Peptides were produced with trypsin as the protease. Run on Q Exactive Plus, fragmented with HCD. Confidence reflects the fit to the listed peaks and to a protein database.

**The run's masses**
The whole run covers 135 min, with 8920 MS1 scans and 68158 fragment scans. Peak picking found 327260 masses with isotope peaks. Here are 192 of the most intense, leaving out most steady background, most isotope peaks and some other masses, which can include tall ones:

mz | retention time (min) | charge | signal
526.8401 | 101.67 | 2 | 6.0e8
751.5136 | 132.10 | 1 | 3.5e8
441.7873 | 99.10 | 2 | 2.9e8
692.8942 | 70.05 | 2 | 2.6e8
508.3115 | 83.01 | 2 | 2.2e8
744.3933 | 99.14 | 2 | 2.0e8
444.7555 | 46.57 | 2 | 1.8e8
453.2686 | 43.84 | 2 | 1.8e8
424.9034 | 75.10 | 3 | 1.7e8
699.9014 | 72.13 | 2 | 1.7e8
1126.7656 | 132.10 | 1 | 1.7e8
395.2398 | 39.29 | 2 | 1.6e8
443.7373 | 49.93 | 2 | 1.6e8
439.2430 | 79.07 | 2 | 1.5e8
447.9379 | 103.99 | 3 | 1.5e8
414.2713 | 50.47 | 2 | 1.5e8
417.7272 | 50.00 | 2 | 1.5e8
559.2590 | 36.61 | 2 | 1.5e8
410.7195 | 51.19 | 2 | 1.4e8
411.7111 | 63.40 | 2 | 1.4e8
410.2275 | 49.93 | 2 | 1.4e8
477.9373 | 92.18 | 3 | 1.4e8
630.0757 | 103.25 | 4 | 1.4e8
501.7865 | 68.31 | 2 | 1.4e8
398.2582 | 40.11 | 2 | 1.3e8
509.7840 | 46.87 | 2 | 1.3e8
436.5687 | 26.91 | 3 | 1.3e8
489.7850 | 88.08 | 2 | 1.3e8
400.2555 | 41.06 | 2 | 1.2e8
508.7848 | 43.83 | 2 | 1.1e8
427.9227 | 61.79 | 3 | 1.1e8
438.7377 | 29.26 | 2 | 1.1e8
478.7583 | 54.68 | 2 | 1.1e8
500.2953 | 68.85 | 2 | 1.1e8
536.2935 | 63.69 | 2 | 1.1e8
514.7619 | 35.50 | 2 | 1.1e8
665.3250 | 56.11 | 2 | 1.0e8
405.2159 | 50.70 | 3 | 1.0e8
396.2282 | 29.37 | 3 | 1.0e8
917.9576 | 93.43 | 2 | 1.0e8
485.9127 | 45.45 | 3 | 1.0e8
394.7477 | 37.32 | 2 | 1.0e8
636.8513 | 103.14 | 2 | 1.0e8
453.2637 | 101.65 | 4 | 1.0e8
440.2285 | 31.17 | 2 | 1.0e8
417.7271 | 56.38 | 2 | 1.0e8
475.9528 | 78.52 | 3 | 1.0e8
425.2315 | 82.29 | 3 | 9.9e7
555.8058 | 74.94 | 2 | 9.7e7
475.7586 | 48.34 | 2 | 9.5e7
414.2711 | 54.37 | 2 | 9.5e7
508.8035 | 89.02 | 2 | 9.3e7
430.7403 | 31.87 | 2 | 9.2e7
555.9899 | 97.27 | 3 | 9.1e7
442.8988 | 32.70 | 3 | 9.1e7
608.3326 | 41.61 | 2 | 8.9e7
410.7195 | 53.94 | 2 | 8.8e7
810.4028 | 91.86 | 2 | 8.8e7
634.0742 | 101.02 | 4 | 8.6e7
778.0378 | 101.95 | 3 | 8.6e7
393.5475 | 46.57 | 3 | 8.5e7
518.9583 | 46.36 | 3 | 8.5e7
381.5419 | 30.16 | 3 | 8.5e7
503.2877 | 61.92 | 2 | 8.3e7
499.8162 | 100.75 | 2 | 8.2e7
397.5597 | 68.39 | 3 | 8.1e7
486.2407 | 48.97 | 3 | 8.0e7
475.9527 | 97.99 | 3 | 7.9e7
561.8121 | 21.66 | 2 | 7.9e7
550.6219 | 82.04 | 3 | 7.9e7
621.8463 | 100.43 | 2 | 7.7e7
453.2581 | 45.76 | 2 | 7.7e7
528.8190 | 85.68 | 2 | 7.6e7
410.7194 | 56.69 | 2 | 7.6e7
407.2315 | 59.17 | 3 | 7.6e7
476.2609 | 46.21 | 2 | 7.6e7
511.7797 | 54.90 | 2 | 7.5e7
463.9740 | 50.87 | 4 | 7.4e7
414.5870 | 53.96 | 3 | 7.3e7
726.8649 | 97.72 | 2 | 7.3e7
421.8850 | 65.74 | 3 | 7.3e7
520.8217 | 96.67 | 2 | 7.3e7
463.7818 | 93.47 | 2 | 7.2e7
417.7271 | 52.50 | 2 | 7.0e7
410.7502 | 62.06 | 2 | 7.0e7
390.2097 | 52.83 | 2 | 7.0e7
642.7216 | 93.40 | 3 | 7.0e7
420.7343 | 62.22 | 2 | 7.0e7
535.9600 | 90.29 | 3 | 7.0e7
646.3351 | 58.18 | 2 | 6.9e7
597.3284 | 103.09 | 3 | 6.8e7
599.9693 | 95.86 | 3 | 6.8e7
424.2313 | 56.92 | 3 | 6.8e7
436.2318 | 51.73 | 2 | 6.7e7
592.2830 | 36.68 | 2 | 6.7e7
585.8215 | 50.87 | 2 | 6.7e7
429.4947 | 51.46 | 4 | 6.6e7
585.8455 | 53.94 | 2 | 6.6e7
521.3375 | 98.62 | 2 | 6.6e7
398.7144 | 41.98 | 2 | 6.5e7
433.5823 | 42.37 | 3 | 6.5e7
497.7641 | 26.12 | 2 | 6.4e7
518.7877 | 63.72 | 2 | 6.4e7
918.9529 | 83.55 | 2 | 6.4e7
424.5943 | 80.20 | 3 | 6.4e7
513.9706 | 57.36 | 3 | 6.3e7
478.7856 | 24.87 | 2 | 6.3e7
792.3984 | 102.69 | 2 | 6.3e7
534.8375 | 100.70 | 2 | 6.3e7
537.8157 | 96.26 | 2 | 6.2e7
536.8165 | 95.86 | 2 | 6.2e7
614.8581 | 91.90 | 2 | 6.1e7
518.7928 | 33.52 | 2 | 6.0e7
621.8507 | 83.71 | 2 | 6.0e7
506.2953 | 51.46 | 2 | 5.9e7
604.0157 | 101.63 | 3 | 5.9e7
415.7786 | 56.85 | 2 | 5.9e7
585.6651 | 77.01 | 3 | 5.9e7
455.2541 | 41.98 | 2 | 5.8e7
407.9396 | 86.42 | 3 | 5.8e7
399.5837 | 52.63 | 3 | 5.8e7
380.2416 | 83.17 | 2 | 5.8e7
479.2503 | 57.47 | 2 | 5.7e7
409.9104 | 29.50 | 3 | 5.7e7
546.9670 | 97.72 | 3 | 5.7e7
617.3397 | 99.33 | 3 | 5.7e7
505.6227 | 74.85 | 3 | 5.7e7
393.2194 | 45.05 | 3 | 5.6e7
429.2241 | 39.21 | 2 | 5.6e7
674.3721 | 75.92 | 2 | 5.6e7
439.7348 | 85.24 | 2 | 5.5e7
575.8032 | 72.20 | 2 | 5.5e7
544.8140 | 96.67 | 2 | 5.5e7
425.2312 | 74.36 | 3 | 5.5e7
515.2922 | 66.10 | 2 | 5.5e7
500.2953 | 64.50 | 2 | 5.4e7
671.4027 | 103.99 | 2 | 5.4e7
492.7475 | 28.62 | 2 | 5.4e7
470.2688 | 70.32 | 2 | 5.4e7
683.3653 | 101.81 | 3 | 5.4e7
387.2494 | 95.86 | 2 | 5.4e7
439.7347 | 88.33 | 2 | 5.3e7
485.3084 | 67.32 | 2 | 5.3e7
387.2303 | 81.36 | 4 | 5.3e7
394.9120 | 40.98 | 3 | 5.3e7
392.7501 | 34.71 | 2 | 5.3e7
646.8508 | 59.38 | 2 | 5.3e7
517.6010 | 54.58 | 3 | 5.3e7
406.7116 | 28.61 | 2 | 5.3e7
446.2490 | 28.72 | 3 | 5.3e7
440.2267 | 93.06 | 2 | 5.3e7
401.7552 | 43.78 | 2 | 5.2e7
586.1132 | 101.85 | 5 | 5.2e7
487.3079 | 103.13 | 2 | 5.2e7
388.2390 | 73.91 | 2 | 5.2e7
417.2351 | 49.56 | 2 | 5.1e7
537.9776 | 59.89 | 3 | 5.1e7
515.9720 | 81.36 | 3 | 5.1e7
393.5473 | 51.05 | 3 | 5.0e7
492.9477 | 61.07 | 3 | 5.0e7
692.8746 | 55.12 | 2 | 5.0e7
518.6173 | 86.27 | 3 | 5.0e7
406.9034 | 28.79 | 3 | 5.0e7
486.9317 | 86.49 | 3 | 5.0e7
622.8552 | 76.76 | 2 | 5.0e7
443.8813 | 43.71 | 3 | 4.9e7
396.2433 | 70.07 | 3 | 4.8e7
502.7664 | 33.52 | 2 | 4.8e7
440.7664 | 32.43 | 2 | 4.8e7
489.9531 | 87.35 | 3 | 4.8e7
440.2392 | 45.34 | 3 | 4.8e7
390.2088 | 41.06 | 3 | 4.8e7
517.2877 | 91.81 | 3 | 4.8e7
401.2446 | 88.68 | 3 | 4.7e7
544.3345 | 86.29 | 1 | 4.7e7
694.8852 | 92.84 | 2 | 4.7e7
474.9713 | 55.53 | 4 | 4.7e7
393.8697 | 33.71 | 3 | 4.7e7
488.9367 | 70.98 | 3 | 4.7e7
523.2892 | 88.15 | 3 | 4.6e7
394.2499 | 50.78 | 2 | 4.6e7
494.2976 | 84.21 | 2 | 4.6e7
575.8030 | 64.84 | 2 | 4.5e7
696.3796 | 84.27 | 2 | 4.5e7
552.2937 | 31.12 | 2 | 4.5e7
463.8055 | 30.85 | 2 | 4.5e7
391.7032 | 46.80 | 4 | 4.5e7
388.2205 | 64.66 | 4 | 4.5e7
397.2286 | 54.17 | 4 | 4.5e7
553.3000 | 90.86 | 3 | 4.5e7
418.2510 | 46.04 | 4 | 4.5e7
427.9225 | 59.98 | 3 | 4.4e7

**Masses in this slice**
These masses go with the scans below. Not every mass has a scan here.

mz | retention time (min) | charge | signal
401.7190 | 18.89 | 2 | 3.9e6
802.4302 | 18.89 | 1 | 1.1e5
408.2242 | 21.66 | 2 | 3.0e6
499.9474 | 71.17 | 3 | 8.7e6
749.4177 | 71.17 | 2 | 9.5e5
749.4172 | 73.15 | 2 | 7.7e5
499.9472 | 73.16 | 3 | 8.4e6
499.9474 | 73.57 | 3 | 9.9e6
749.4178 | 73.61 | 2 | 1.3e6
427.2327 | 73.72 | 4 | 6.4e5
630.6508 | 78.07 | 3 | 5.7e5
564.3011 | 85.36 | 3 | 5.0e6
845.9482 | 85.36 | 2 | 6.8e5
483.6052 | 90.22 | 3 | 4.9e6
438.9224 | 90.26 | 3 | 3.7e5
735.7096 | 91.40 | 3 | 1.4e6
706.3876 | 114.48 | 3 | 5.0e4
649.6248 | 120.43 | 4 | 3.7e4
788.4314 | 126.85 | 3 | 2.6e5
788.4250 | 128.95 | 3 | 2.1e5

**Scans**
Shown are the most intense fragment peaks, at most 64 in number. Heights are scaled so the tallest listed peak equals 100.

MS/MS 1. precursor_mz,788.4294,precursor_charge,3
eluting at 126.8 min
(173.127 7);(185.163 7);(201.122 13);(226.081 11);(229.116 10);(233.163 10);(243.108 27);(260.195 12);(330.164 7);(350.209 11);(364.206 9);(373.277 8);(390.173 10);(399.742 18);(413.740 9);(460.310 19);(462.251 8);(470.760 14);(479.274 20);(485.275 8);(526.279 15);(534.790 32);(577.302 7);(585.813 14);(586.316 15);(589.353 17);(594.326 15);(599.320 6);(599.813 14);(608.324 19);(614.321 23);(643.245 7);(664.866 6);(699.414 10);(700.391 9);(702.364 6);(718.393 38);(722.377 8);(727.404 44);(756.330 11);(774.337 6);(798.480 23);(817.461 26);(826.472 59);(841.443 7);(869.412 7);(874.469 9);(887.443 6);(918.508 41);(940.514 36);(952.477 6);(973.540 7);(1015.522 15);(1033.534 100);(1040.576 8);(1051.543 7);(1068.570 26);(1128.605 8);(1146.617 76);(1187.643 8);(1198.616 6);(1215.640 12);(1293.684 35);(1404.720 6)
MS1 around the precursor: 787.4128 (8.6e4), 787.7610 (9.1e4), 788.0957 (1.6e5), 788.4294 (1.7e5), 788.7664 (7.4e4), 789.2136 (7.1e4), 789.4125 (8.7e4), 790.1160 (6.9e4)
Shortlist:
#1 KRAEELVNQFLDTVEESLLK picked at isotope +2 - very high, 99%
Explained peaks: 173.13 TV-CO internal, 201.12 TV internal, 229.12 LD internal, 243.11 NQ internal, 260.20 y2, 330.16 LDT internal, 364.21 b6++, 373.28 y3, 390.17 NQF internal, 413.74 b7++, 460.31 y4, 462.25 b8-NH3++, 470.76 b8++, 485.28 b4, 526.28 b9-NH3++, 534.79 b9++, 589.35 y5, 599.32 b10-H2O++, 599.81 b10-NH3++, 608.32 b10++, 614.32 b5, 664.87 b11++, 699.41 a6, 702.36 y12-H2O++, 718.39 y6, 722.38 b12++, 727.40 b6, 798.48 a7, 817.46 y7, 826.47 b7, 874.47 y15++, 918.51 y8, 940.51 b8, 1015.52 y9-H2O, 1033.53 y9, 1040.58 a9, 1051.54 b18++, 1068.57 b9, 1128.61 y10-H2O, 1146.62 y10, 1187.64 a10, 1198.62 b10-NH3, 1215.64 b10, 1293.68 y11, 1404.72 y12-NH3

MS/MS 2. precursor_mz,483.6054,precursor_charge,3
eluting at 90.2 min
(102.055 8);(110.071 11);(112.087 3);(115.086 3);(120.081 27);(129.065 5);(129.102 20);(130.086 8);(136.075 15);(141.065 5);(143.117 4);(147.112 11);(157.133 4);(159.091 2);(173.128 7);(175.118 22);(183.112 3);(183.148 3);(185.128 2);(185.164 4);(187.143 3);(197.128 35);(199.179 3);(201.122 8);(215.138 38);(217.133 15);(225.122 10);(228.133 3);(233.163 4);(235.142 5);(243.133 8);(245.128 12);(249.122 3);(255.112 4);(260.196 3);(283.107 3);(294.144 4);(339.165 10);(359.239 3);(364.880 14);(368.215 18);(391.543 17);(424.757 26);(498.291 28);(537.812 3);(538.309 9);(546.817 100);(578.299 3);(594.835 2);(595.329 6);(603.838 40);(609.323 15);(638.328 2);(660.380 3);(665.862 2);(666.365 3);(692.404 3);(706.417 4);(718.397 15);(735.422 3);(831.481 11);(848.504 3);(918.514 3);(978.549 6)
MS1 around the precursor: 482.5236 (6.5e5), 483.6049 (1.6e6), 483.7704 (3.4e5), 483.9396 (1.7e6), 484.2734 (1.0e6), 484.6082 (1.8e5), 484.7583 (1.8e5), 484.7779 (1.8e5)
Shortlist:
#1 ELNPFLGYRAIR - very high, 99%
Explained peaks: 102.06 a1, 112.09 Imm-R-NH3, 120.08 Imm-F, 136.08 Imm-Y, 157.13 AI-CO internal, 175.12 y1, 185.13 AI internal, 215.14 a2, 217.13 PF-CO internal, 225.12 b2-H2O, 228.13 LN internal, 243.13 b2, 245.13 PF internal, 339.17 b3-H2O, 359.24 y3, 364.88 y9+++, 368.22 y6++, 424.76 y7++, 498.29 y8++, 538.31 y9-NH3++, 546.82 y9++, 578.30 PFLGY internal, 595.33 y10-NH3++, 603.84 y10++, 660.38 y11++, 718.40 y6-NH3, 735.42 y6, 831.48 y7-NH3, 848.50 y7, 978.55 y8-NH3

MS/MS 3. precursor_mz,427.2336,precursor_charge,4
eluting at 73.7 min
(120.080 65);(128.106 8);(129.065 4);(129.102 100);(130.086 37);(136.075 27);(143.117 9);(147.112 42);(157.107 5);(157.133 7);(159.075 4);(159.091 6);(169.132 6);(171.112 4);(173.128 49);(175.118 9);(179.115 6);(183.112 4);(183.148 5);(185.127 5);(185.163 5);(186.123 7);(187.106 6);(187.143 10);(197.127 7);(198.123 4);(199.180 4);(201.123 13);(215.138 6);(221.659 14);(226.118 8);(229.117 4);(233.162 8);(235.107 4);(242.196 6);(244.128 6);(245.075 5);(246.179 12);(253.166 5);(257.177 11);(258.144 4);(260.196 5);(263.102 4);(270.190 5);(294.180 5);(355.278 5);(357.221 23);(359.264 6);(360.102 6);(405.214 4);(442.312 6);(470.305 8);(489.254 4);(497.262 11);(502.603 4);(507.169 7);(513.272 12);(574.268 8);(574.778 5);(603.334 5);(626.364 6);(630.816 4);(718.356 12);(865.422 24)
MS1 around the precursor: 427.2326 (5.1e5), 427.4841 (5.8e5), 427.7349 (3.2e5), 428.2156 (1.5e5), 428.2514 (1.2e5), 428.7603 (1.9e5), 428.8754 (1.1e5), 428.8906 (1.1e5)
Shortlist:
#1 SIRIAGN[Deamidated]KFDEDIVK - high, 90%
Explained peaks: 120.08 Imm-F, 129.07 AG internal, 129.10 y1-H2O, 130.09 y1-NH3, 147.11 y1, 157.13 IA-CO internal, 173.13 a2, 179.12 b3++, 183.11 b2-H2O, 185.13 IA internal, 201.12 b2, 229.12 DI internal, 235.11 FD-CO internal, 242.20 IR-CO internal, 244.13 N[Deamidated]K internal, 245.08 DE internal, 246.18 y2, 263.10 FD internal, 270.19 IR internal, 357.22 b3, 359.26 y3, 360.10 DED internal, 442.31 a4, 470.31 b4, 497.26 y8++, 502.60 y13+++, 507.17 FDED internal, 574.78 y10-NH3++, 603.33 y5, 718.36 y6, 865.42 y7

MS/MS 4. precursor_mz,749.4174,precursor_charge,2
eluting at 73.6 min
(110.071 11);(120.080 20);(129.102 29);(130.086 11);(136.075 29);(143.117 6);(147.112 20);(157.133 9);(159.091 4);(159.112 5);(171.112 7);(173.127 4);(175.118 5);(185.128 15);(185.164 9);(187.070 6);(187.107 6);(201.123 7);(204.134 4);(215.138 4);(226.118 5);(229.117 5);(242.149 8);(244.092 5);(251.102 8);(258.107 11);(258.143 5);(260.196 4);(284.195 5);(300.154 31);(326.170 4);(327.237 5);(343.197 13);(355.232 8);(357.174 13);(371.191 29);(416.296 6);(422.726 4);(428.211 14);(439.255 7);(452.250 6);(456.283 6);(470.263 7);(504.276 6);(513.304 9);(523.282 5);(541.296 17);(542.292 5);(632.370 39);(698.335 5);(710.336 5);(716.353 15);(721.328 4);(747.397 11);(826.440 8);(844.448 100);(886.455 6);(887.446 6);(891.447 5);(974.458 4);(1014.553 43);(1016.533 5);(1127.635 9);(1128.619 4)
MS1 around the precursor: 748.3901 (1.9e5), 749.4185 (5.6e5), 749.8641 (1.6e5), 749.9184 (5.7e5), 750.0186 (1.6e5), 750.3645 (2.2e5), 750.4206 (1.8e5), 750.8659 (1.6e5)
Shortlist:
#1 IADAIGIPDSELRK - very high, 99%
Explained peaks: 129.10 y1-H2O, 130.09 y1-NH3, 143.12 IG-CO internal, 147.11 y1, 157.13 a2, 171.11 IG internal, 185.13 b2, 187.07 AD internal, 242.15 AIG internal, 258.11 ADA internal, 284.20 IGI internal, 300.15 b3, 326.17 IPD internal, 343.20 a4, 355.23 AIGI internal, 357.17 DAIG internal, 371.19 b4, 416.30 y3, 422.73 y7++, 470.26 y8-H2O++, 513.30 a6, 523.28 b6-H2O, 541.30 b6, 632.37 y5, 747.40 y6, 826.44 y7-H2O, 844.45 y7, 1014.55 y9, 1127.64 y10

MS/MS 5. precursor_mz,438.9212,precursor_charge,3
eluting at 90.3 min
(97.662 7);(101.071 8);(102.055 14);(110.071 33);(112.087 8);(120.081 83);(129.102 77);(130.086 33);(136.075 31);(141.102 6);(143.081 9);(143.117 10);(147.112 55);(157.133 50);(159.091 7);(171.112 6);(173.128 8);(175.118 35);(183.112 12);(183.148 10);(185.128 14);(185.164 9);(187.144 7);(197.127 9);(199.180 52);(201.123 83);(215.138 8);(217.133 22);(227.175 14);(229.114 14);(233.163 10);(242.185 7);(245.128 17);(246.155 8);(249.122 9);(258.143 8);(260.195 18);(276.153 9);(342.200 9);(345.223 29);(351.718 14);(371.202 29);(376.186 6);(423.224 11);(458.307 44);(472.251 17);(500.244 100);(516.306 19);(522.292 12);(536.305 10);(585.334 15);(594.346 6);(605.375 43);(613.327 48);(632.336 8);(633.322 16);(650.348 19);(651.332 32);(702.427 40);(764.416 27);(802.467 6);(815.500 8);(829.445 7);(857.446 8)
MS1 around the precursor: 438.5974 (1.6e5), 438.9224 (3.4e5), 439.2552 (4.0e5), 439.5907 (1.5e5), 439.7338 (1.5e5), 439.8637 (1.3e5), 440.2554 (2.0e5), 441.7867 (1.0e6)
Shortlist:
#1 RVDEIPFIVAR - very high, 99%
Explained peaks: 102.06 Imm-E, 112.09 Imm-R-NH3, 120.08 b2-NH3++, 175.12 y1, 246.16 y2, 345.22 y3, 351.72 y6++, 371.20 b3, 458.31 y4, 472.25 a4, 500.24 b4, 585.33 a5, 605.38 y5, 613.33 b5, 702.43 y6, 857.45 b7

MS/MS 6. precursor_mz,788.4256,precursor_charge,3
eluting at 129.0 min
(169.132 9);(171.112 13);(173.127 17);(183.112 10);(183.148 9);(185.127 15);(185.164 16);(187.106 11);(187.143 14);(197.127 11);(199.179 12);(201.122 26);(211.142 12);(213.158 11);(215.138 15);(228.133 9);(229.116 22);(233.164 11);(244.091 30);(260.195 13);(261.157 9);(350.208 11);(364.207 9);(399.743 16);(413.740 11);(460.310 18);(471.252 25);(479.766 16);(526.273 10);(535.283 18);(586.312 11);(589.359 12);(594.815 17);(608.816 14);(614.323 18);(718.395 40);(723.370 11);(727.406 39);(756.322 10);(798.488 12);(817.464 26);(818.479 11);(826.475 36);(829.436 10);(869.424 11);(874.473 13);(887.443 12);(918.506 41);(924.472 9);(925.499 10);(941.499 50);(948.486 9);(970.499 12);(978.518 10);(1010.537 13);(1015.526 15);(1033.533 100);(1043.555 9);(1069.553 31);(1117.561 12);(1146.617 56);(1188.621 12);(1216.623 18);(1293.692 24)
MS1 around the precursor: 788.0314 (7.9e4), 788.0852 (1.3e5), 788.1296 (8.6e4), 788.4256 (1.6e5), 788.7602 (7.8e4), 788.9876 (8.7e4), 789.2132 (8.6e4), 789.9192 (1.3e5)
Shortlist:
#1 KRAEELVN[Deamidated]QFLDTVEESLLK picked at isotope +1 - high, 90%
Explained peaks: 173.13 TV-CO internal, 183.11 TV-H2O internal, 185.16 LV-CO internal, 187.14 y3++, 201.12 TV internal, 213.16 LV internal, 229.12 LD internal, 233.16 FL-CO internal, 244.09 N[Deamidated]Q internal, 260.20 y2, 261.16 FL internal, 364.21 b6++, 413.74 b7++, 460.31 y4, 471.25 b8++, 526.27 b9-H2O++, 535.28 b9++, 608.82 b10++, 614.32 b5, 718.40 y6, 727.41 b6, 817.46 y7, 826.48 b7, 887.44 b15++, 918.51 y8, 924.47 b8-NH3, 941.50 b8, 1015.53 y9-H2O, 1033.53 y9, 1069.55 b9, 1146.62 y10, 1216.62 b10, 1293.69 y11

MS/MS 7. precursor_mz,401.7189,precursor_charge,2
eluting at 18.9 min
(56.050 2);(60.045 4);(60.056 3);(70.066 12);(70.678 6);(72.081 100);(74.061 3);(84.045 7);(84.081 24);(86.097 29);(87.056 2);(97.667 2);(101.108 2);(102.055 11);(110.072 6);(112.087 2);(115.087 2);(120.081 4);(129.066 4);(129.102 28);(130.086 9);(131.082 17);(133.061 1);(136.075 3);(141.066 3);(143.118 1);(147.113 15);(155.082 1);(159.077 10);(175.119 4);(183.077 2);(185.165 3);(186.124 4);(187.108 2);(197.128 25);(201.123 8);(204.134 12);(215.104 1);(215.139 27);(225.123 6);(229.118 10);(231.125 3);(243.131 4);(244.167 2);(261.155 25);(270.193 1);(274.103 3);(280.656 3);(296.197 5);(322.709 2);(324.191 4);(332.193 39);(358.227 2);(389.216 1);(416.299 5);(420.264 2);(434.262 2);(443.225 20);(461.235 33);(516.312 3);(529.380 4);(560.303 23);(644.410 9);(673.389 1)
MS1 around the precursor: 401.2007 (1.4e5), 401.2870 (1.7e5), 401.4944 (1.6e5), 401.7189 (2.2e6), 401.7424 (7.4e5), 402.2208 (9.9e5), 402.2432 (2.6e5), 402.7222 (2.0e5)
Shortlist:
#1 ELVEAGGK - very high, 99%
Explained peaks: 72.08 Imm-V, 84.05 Imm-E-H2O, 84.08 Imm-K-NH3, 86.10 Imm-L/I, 101.11 Imm-K, 102.06 a1, 129.07 AG internal, 129.10 y1-H2O, 130.09 y1-NH3, 147.11 y1, 186.12 y2-H2O, 187.11 y2-NH3, 201.12 VE-CO internal, 204.13 y2, 215.14 a2, 225.12 b2-H2O, 229.12 VE internal, 243.13 b2, 261.16 y3, 280.66 y6++, 324.19 b3-H2O, 332.19 y4, 443.23 y5-H2O, 461.24 y5, 560.30 y6, 673.39 y7

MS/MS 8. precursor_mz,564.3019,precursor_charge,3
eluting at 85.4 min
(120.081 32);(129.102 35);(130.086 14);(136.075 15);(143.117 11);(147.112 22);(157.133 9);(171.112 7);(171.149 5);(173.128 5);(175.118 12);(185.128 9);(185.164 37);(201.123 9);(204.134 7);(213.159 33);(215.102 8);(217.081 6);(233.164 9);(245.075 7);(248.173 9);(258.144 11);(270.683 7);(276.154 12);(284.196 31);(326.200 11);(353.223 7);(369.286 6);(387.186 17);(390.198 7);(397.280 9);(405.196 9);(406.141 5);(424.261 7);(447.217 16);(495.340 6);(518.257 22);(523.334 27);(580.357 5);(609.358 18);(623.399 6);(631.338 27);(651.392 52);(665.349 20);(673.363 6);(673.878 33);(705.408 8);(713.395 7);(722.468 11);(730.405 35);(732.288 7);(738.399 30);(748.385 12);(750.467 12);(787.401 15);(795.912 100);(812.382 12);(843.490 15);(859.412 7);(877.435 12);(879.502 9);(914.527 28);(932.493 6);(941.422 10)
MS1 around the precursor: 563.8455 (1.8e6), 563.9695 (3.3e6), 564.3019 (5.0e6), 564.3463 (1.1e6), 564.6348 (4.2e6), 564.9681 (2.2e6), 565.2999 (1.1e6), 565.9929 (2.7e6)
Shortlist:
#1 APRVVQVEM[Oxidation]FIEEK - very high, 99%
Explained peaks: 120.08 Imm-F, 129.10 y1-H2O, 130.09 y1-NH3, 147.11 y1, 258.14 y2-H2O, 276.15 y2, 326.20 b6++, 387.19 y3-H2O, 390.20 FIE internal, 405.20 y3, 424.26 b4, 495.34 a5, 523.33 b5, 580.36 PRVVQ internal, 623.40 a6, 651.39 b6, 665.35 y5, 722.47 a7, 748.39 y6-CH4SO, 750.47 b7, 812.38 y6, 879.50 b8, 941.42 y7

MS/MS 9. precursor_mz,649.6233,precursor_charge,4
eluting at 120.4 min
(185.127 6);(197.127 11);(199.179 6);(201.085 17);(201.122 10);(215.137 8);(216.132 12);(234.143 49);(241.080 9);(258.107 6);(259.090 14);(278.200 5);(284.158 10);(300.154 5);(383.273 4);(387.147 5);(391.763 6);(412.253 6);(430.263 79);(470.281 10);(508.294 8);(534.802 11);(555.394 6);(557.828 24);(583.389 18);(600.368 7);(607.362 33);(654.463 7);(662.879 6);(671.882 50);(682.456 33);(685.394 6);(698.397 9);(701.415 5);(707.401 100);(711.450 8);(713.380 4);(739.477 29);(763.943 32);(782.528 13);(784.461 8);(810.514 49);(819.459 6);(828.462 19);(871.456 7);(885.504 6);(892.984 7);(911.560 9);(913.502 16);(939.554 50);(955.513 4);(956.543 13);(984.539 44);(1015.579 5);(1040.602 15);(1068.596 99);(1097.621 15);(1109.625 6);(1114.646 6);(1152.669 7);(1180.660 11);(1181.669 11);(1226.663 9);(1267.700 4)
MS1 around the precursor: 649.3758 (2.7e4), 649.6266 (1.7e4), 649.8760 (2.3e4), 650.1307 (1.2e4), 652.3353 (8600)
Shortlist:
#1 LLRTVVGAEEIAEVVSRATGIPVSK picked at isotope +1 - high, 90%
Explained peaks: 185.13 IA internal, 197.13 PV internal, 199.18 a2, 201.09 AE internal, 201.12 TV internal, 216.13 y2-H2O, 234.14 y2, 241.08 EE-H2O internal, 258.11 GAE internal, 259.09 EE internal, 284.16 PVS internal, 300.15 AEV internal, 383.27 b3, 387.15 GAEE internal, 412.25 y4-H2O, 430.26 y4, 470.28 b9++, 508.29 y10++, 534.80 b10++, 555.39 a5, 557.83 y11++, 583.39 b5, 600.37 y6, 607.36 y12++, 654.46 a6, 662.88 y13-H2O++, 671.88 y13++, 682.46 b6, 698.40 y14-H2O++, 701.42 y7, 707.40 y14++, 739.48 b7, 763.94 y15++, 810.51 b8, 819.46 y16-H2O++, 828.46 y16++, 892.98 y17++, 911.56 a9, 939.55 b9, 1015.58 y10, 1040.60 a10, 1068.60 b10, 1097.62 y11-NH3, 1114.65 y11, 1181.67 b11

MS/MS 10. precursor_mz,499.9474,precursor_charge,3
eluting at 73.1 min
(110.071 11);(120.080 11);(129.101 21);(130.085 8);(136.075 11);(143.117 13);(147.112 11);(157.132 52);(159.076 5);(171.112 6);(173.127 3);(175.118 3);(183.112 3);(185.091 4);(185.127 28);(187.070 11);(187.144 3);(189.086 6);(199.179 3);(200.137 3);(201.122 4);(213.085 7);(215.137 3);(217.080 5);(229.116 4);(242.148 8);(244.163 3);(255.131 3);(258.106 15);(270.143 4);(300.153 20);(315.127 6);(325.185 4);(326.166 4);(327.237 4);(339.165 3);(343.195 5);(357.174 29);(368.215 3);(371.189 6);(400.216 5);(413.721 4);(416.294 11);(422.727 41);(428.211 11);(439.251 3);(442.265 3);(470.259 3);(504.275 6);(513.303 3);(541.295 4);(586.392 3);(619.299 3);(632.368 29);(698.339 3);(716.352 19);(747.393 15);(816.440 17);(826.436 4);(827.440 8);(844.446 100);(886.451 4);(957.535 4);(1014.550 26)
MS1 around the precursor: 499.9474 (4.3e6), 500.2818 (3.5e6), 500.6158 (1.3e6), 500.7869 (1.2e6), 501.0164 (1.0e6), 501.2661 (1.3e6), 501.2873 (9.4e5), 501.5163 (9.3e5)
The same neutral mass as scan 4, at another charge and at about the same time. The peaks in common include that scan's b6, y1, y3, y5, y6, y7, y7++ and y9.
Shortlist:
#1 IADAIGIPDSELRK - very high, 99%
Explained peaks: 129.10 y1-H2O, 130.09 y1-NH3, 143.12 IG-CO internal, 147.11 y1, 157.13 a2, 159.08 AD-CO internal, 171.11 IG internal, 185.09 PD-CO internal, 185.13 b2, 187.07 AD internal, 189.09 SE-CO internal, 200.14 y3-NH3++, 213.09 PD internal, 217.08 SE internal, 242.15 AIG internal, 258.11 ADA internal, 300.15 b3, 326.17 IPD internal, 343.20 a4, 357.17 DAIG internal, 371.19 b4, 413.72 y7-H2O++, 416.29 y3, 422.73 y7++, 470.26 y8-H2O++, 513.30 a6, 541.30 b6, 632.37 y5, 698.34 PDSELR internal, 747.39 y6, 826.44 y7-H2O, 844.45 y7, 957.54 y8, 1014.55 y9

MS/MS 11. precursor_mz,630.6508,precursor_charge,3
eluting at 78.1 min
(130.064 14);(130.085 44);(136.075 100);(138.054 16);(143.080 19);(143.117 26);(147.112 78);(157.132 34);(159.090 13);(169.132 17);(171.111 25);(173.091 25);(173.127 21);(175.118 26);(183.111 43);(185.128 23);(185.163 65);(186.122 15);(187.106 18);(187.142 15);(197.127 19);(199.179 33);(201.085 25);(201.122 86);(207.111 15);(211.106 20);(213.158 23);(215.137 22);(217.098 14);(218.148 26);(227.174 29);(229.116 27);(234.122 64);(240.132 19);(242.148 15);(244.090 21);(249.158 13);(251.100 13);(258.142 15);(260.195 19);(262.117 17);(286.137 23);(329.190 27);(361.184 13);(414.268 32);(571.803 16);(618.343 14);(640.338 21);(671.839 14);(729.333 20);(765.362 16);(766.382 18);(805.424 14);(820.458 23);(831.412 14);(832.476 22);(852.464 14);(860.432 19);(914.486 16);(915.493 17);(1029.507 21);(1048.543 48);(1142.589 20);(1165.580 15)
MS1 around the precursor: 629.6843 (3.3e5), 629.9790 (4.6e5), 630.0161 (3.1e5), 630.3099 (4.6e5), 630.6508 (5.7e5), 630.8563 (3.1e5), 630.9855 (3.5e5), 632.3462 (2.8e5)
Shortlist:
#1 EVGADYIIN[Deamidated]GAKEDPVAK - moderate, 75%
#2 another sequence or form - very low, 25%
Explained peaks: 130.09 y1-NH3, 136.08 Imm-Y, 147.11 y1, 201.12 a2, 211.11 b2-H2O, 218.15 y2, 229.12 b2, 244.09 GAD internal, 258.14 a3, 286.14 b3, 414.27 y4, 571.80 y11++, 831.41 y16++, 914.49 y9, 915.49 y9 isotope, 1029.51 y10, 1142.59 y11

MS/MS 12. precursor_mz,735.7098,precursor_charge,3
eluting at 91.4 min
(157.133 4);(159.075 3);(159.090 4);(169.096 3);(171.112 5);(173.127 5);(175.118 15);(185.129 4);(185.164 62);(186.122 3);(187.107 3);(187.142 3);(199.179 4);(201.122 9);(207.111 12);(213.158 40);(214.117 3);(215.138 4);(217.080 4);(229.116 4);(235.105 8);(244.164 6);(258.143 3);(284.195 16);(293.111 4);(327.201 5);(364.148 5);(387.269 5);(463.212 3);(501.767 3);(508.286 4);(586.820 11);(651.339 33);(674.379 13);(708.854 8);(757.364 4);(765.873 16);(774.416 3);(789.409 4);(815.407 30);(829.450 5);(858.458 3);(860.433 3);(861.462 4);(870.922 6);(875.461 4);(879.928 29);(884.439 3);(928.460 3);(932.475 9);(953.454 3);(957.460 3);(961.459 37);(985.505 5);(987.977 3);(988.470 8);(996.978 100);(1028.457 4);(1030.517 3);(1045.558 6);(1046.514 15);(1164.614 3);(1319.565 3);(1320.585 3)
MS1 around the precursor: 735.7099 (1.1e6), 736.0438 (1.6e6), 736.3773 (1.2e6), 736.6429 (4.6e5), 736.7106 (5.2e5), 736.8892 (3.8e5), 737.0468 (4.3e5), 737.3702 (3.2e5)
Shortlist:
#1 IVAYEVNDEGIGRDASELVR - very high, 99%
Explained peaks: 159.08 AS internal, 171.11 VA internal, 175.12 y1, 185.16 a2, 186.12 VN-CO internal, 201.12 EV-CO internal, 207.11 AY-CO internal, 213.16 b2, 214.12 VN internal, 217.08 SE internal, 229.12 EV internal, 235.11 AY internal, 284.20 b3, 293.11 YE internal, 364.15 AYE internal, 387.27 y3, 463.21 VAYE internal, 501.77 y9++, 586.82 y11++, 651.34 y12++, 674.38 y6, 708.85 b13++, 757.36 b14-H2O++, 765.87 y14++, 789.41 b7, 815.41 y15++, 870.92 y16-H2O++, 879.93 y16++, 957.46 b18-H2O++, 961.46 y17++, 985.51 y9-NH3, 987.98 y18-H2O++, 988.47 y18-NH3++, 996.98 y18++, 1046.51 y19++

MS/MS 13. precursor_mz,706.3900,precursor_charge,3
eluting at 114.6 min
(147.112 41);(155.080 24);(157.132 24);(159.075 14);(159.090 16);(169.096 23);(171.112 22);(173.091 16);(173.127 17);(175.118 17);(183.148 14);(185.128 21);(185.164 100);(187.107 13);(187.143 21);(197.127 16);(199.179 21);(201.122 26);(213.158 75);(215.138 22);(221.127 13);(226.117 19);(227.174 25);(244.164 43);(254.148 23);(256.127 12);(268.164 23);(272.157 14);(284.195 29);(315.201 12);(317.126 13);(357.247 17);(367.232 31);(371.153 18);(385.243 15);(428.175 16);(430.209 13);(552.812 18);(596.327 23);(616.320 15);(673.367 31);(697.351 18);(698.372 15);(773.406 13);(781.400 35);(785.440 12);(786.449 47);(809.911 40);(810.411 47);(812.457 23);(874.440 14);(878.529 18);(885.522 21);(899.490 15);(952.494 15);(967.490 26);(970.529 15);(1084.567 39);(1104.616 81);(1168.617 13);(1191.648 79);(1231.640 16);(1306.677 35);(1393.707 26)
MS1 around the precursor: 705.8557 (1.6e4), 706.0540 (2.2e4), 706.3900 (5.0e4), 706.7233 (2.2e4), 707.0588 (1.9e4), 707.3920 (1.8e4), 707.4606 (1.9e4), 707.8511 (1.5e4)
Shortlist:
#1 IVATLGPASN[Deamidated]SPEMLARLFK picked at isotope +1 - high, 85%
#2 another sequence or form - very low, 15%
Explained peaks: 147.11 y1, 155.08 GP internal, 157.13 LA-CO internal, 159.08 AS internal, 169.10 PA internal, 171.11 VA internal, 173.09 AT internal, 185.13 LA internal, 185.16 a2, 187.14 TL-CO internal, 197.13 TL-H2O internal, 213.16 b2, 215.14 TL internal, 226.12 GPA internal, 254.15 VAT-H2O internal, 256.13 PAS internal, 268.16 LGP internal, 272.16 VAT internal, 284.20 b3, 357.25 a4, 367.23 b4-H2O, 371.15 PASN[Deamidated] internal, 385.24 b4, 552.81 y9++, 596.33 y10++, 697.35 y12++, 781.40 y14++, 809.91 y15++, 810.41 y15++ isotope, 878.53 y7, 952.49 y18++, 1104.62 y9, 1191.65 y10, 1306.68 y11, 1393.71 y12

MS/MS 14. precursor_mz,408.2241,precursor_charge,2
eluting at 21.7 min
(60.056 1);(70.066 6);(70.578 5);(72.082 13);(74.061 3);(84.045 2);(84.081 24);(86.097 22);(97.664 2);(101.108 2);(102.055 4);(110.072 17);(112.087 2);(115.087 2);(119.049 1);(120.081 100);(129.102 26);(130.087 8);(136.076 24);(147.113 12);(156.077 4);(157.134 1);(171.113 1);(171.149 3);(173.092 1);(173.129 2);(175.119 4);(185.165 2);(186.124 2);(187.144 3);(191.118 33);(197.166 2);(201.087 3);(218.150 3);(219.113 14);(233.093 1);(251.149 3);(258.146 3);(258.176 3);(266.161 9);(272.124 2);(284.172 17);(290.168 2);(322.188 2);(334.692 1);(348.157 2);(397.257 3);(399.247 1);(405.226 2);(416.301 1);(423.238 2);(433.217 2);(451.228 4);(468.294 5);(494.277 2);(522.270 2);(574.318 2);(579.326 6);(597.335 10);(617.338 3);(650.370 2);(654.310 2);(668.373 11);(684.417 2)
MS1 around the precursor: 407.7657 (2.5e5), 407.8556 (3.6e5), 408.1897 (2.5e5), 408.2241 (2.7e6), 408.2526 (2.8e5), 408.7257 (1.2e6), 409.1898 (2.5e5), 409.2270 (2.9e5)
Shortlist:
#1 FAEAIHK - very high, 99%
Explained peaks: 84.05 Imm-E-H2O, 84.08 Imm-K-NH3, 86.10 Imm-L/I, 101.11 Imm-K, 102.06 Imm-E, 110.07 Imm-H, 120.08 Imm-F, 129.10 y1-H2O, 130.09 y1-NH3, 147.11 y1, 173.09 AE-CO internal, 191.12 a2, 201.09 AE internal, 219.11 b2, 251.15 IH internal, 266.16 y2-H2O, 272.12 AEA internal, 284.17 y2, 290.17 y5-H2O++, 322.19 AIH internal, 334.69 y6++, 348.16 b3, 397.26 y3, 451.23 EAIH internal, 468.29 y4, 579.33 y5-H2O, 597.34 y5, 650.37 y6-H2O, 668.37 y6

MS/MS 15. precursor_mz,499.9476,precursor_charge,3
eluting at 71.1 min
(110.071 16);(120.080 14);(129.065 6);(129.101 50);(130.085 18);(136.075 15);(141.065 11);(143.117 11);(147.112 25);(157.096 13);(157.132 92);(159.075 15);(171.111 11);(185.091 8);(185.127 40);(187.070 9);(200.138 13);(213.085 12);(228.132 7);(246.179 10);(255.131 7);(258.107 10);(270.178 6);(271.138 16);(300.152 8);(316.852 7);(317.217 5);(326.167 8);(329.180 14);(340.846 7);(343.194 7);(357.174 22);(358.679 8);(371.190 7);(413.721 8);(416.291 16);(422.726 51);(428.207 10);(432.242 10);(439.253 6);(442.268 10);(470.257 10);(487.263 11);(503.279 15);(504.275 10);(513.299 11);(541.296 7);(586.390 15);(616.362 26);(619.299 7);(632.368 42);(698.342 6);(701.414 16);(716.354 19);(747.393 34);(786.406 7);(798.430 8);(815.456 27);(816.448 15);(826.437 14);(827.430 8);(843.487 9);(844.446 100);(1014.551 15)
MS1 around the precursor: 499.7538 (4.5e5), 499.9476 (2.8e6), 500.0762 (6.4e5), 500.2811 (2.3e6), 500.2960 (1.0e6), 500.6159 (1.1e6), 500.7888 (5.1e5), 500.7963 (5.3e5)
Same precursor as scan 10, but 2 min earlier. Shared peaks include scan 10's b6, y1, y3, y5, y6, y7, y7++ and y9.
Shortlist:
#1 IADAIGIPDSELRK - very high, 99%
Explained peaks: 129.10 y1-H2O, 130.09 y1-NH3, 143.12 IG-CO internal, 147.11 y1, 157.13 a2, 159.08 AD-CO internal, 171.11 IG internal, 185.09 PD-CO internal, 185.13 b2, 187.07 AD internal, 200.14 y3-NH3++, 213.09 PD internal, 258.11 ADA internal, 300.15 b3, 326.17 IPD internal, 343.19 a4, 357.17 DAIG internal, 371.19 b4, 413.72 y7-H2O++, 416.29 y3, 422.73 y7++, 513.30 a6, 541.30 b6, 632.37 y5, 698.34 PDSELR internal, 747.39 y6, 826.44 y7-H2O, 844.45 y7, 1014.55 y9

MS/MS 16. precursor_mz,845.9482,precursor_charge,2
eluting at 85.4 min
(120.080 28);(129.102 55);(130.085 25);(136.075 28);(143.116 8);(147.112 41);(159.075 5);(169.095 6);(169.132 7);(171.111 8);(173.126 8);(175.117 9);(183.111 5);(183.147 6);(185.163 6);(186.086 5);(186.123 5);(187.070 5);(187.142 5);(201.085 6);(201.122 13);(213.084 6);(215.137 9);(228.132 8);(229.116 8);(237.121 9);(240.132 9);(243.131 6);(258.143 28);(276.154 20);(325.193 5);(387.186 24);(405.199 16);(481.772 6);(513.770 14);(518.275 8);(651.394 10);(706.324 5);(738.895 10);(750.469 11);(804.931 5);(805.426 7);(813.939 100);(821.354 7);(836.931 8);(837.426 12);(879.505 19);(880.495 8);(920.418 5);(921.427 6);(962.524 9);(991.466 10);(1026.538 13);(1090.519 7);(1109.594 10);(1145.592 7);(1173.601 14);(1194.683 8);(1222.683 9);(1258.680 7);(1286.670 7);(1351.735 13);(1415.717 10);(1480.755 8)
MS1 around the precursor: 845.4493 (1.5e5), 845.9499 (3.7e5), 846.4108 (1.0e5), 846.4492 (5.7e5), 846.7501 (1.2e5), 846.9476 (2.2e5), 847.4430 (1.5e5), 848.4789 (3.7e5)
Same neutral mass as scan 8, in a different charge state and at about the same time. Shared peaks include that scan's b6, b7, b8, y1, y2 and y3.
Shortlist:
#1 APRVVQVEM[Oxidation]FIEEK - very high, 99%
Explained peaks: 120.08 Imm-F, 129.10 y1-H2O, 130.09 y1-NH3, 147.11 y1, 169.10 b2, 258.14 y2-H2O, 276.15 y2, 325.19 b3, 387.19 y3-H2O, 405.20 y3, 513.77 b9++, 518.28 y4, 651.39 b6, 750.47 b7, 813.94 precursor-CH4SO++, 836.93 precursor-H2O++, 837.43 precursor-NH3++, 879.51 b8, 1026.54 b9, 1173.60 b10, 1222.68 b11-CH4SO, 1286.67 b11, 1351.74 b12-CH4SO, 1415.72 b12

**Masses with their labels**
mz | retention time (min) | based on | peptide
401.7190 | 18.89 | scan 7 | ELVEAGGK
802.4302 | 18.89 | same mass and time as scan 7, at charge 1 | ELVEAGGK
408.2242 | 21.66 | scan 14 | FAEAIHK
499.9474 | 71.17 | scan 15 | IADAIGIPDSELRK
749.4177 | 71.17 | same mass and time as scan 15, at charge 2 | IADAIGIPDSELRK
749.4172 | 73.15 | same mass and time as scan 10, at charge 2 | IADAIGIPDSELRK
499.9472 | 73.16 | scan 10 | IADAIGIPDSELRK
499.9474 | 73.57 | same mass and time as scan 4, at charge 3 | IADAIGIPDSELRK
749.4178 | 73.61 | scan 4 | IADAIGIPDSELRK
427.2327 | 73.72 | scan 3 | SIRIAGN[Deamidated]KFDEDIVK
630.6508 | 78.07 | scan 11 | EVGADYIIN[Deamidated]GAKEDPVAK (uncertain)
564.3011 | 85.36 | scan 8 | APRVVQVEM[Oxidation]FIEEK
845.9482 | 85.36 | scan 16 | APRVVQVEM[Oxidation]FIEEK
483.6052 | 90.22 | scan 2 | ELNPFLGYRAIR
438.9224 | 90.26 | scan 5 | RVDEIPFIVAR
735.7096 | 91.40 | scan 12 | IVAYEVNDEGIGRDASELVR
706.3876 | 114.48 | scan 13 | IVATLGPASN[Deamidated]SPEMLARLFK picked at isotope +1
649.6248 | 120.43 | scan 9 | LLRTVVGAEEIAEVVSRATGIPVSK picked at isotope +1
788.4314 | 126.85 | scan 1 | KRAEELVNQFLDTVEESLLK picked at isotope +2
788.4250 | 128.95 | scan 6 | KRAEELVN[Deamidated]QFLDTVEESLLK picked at isotope +1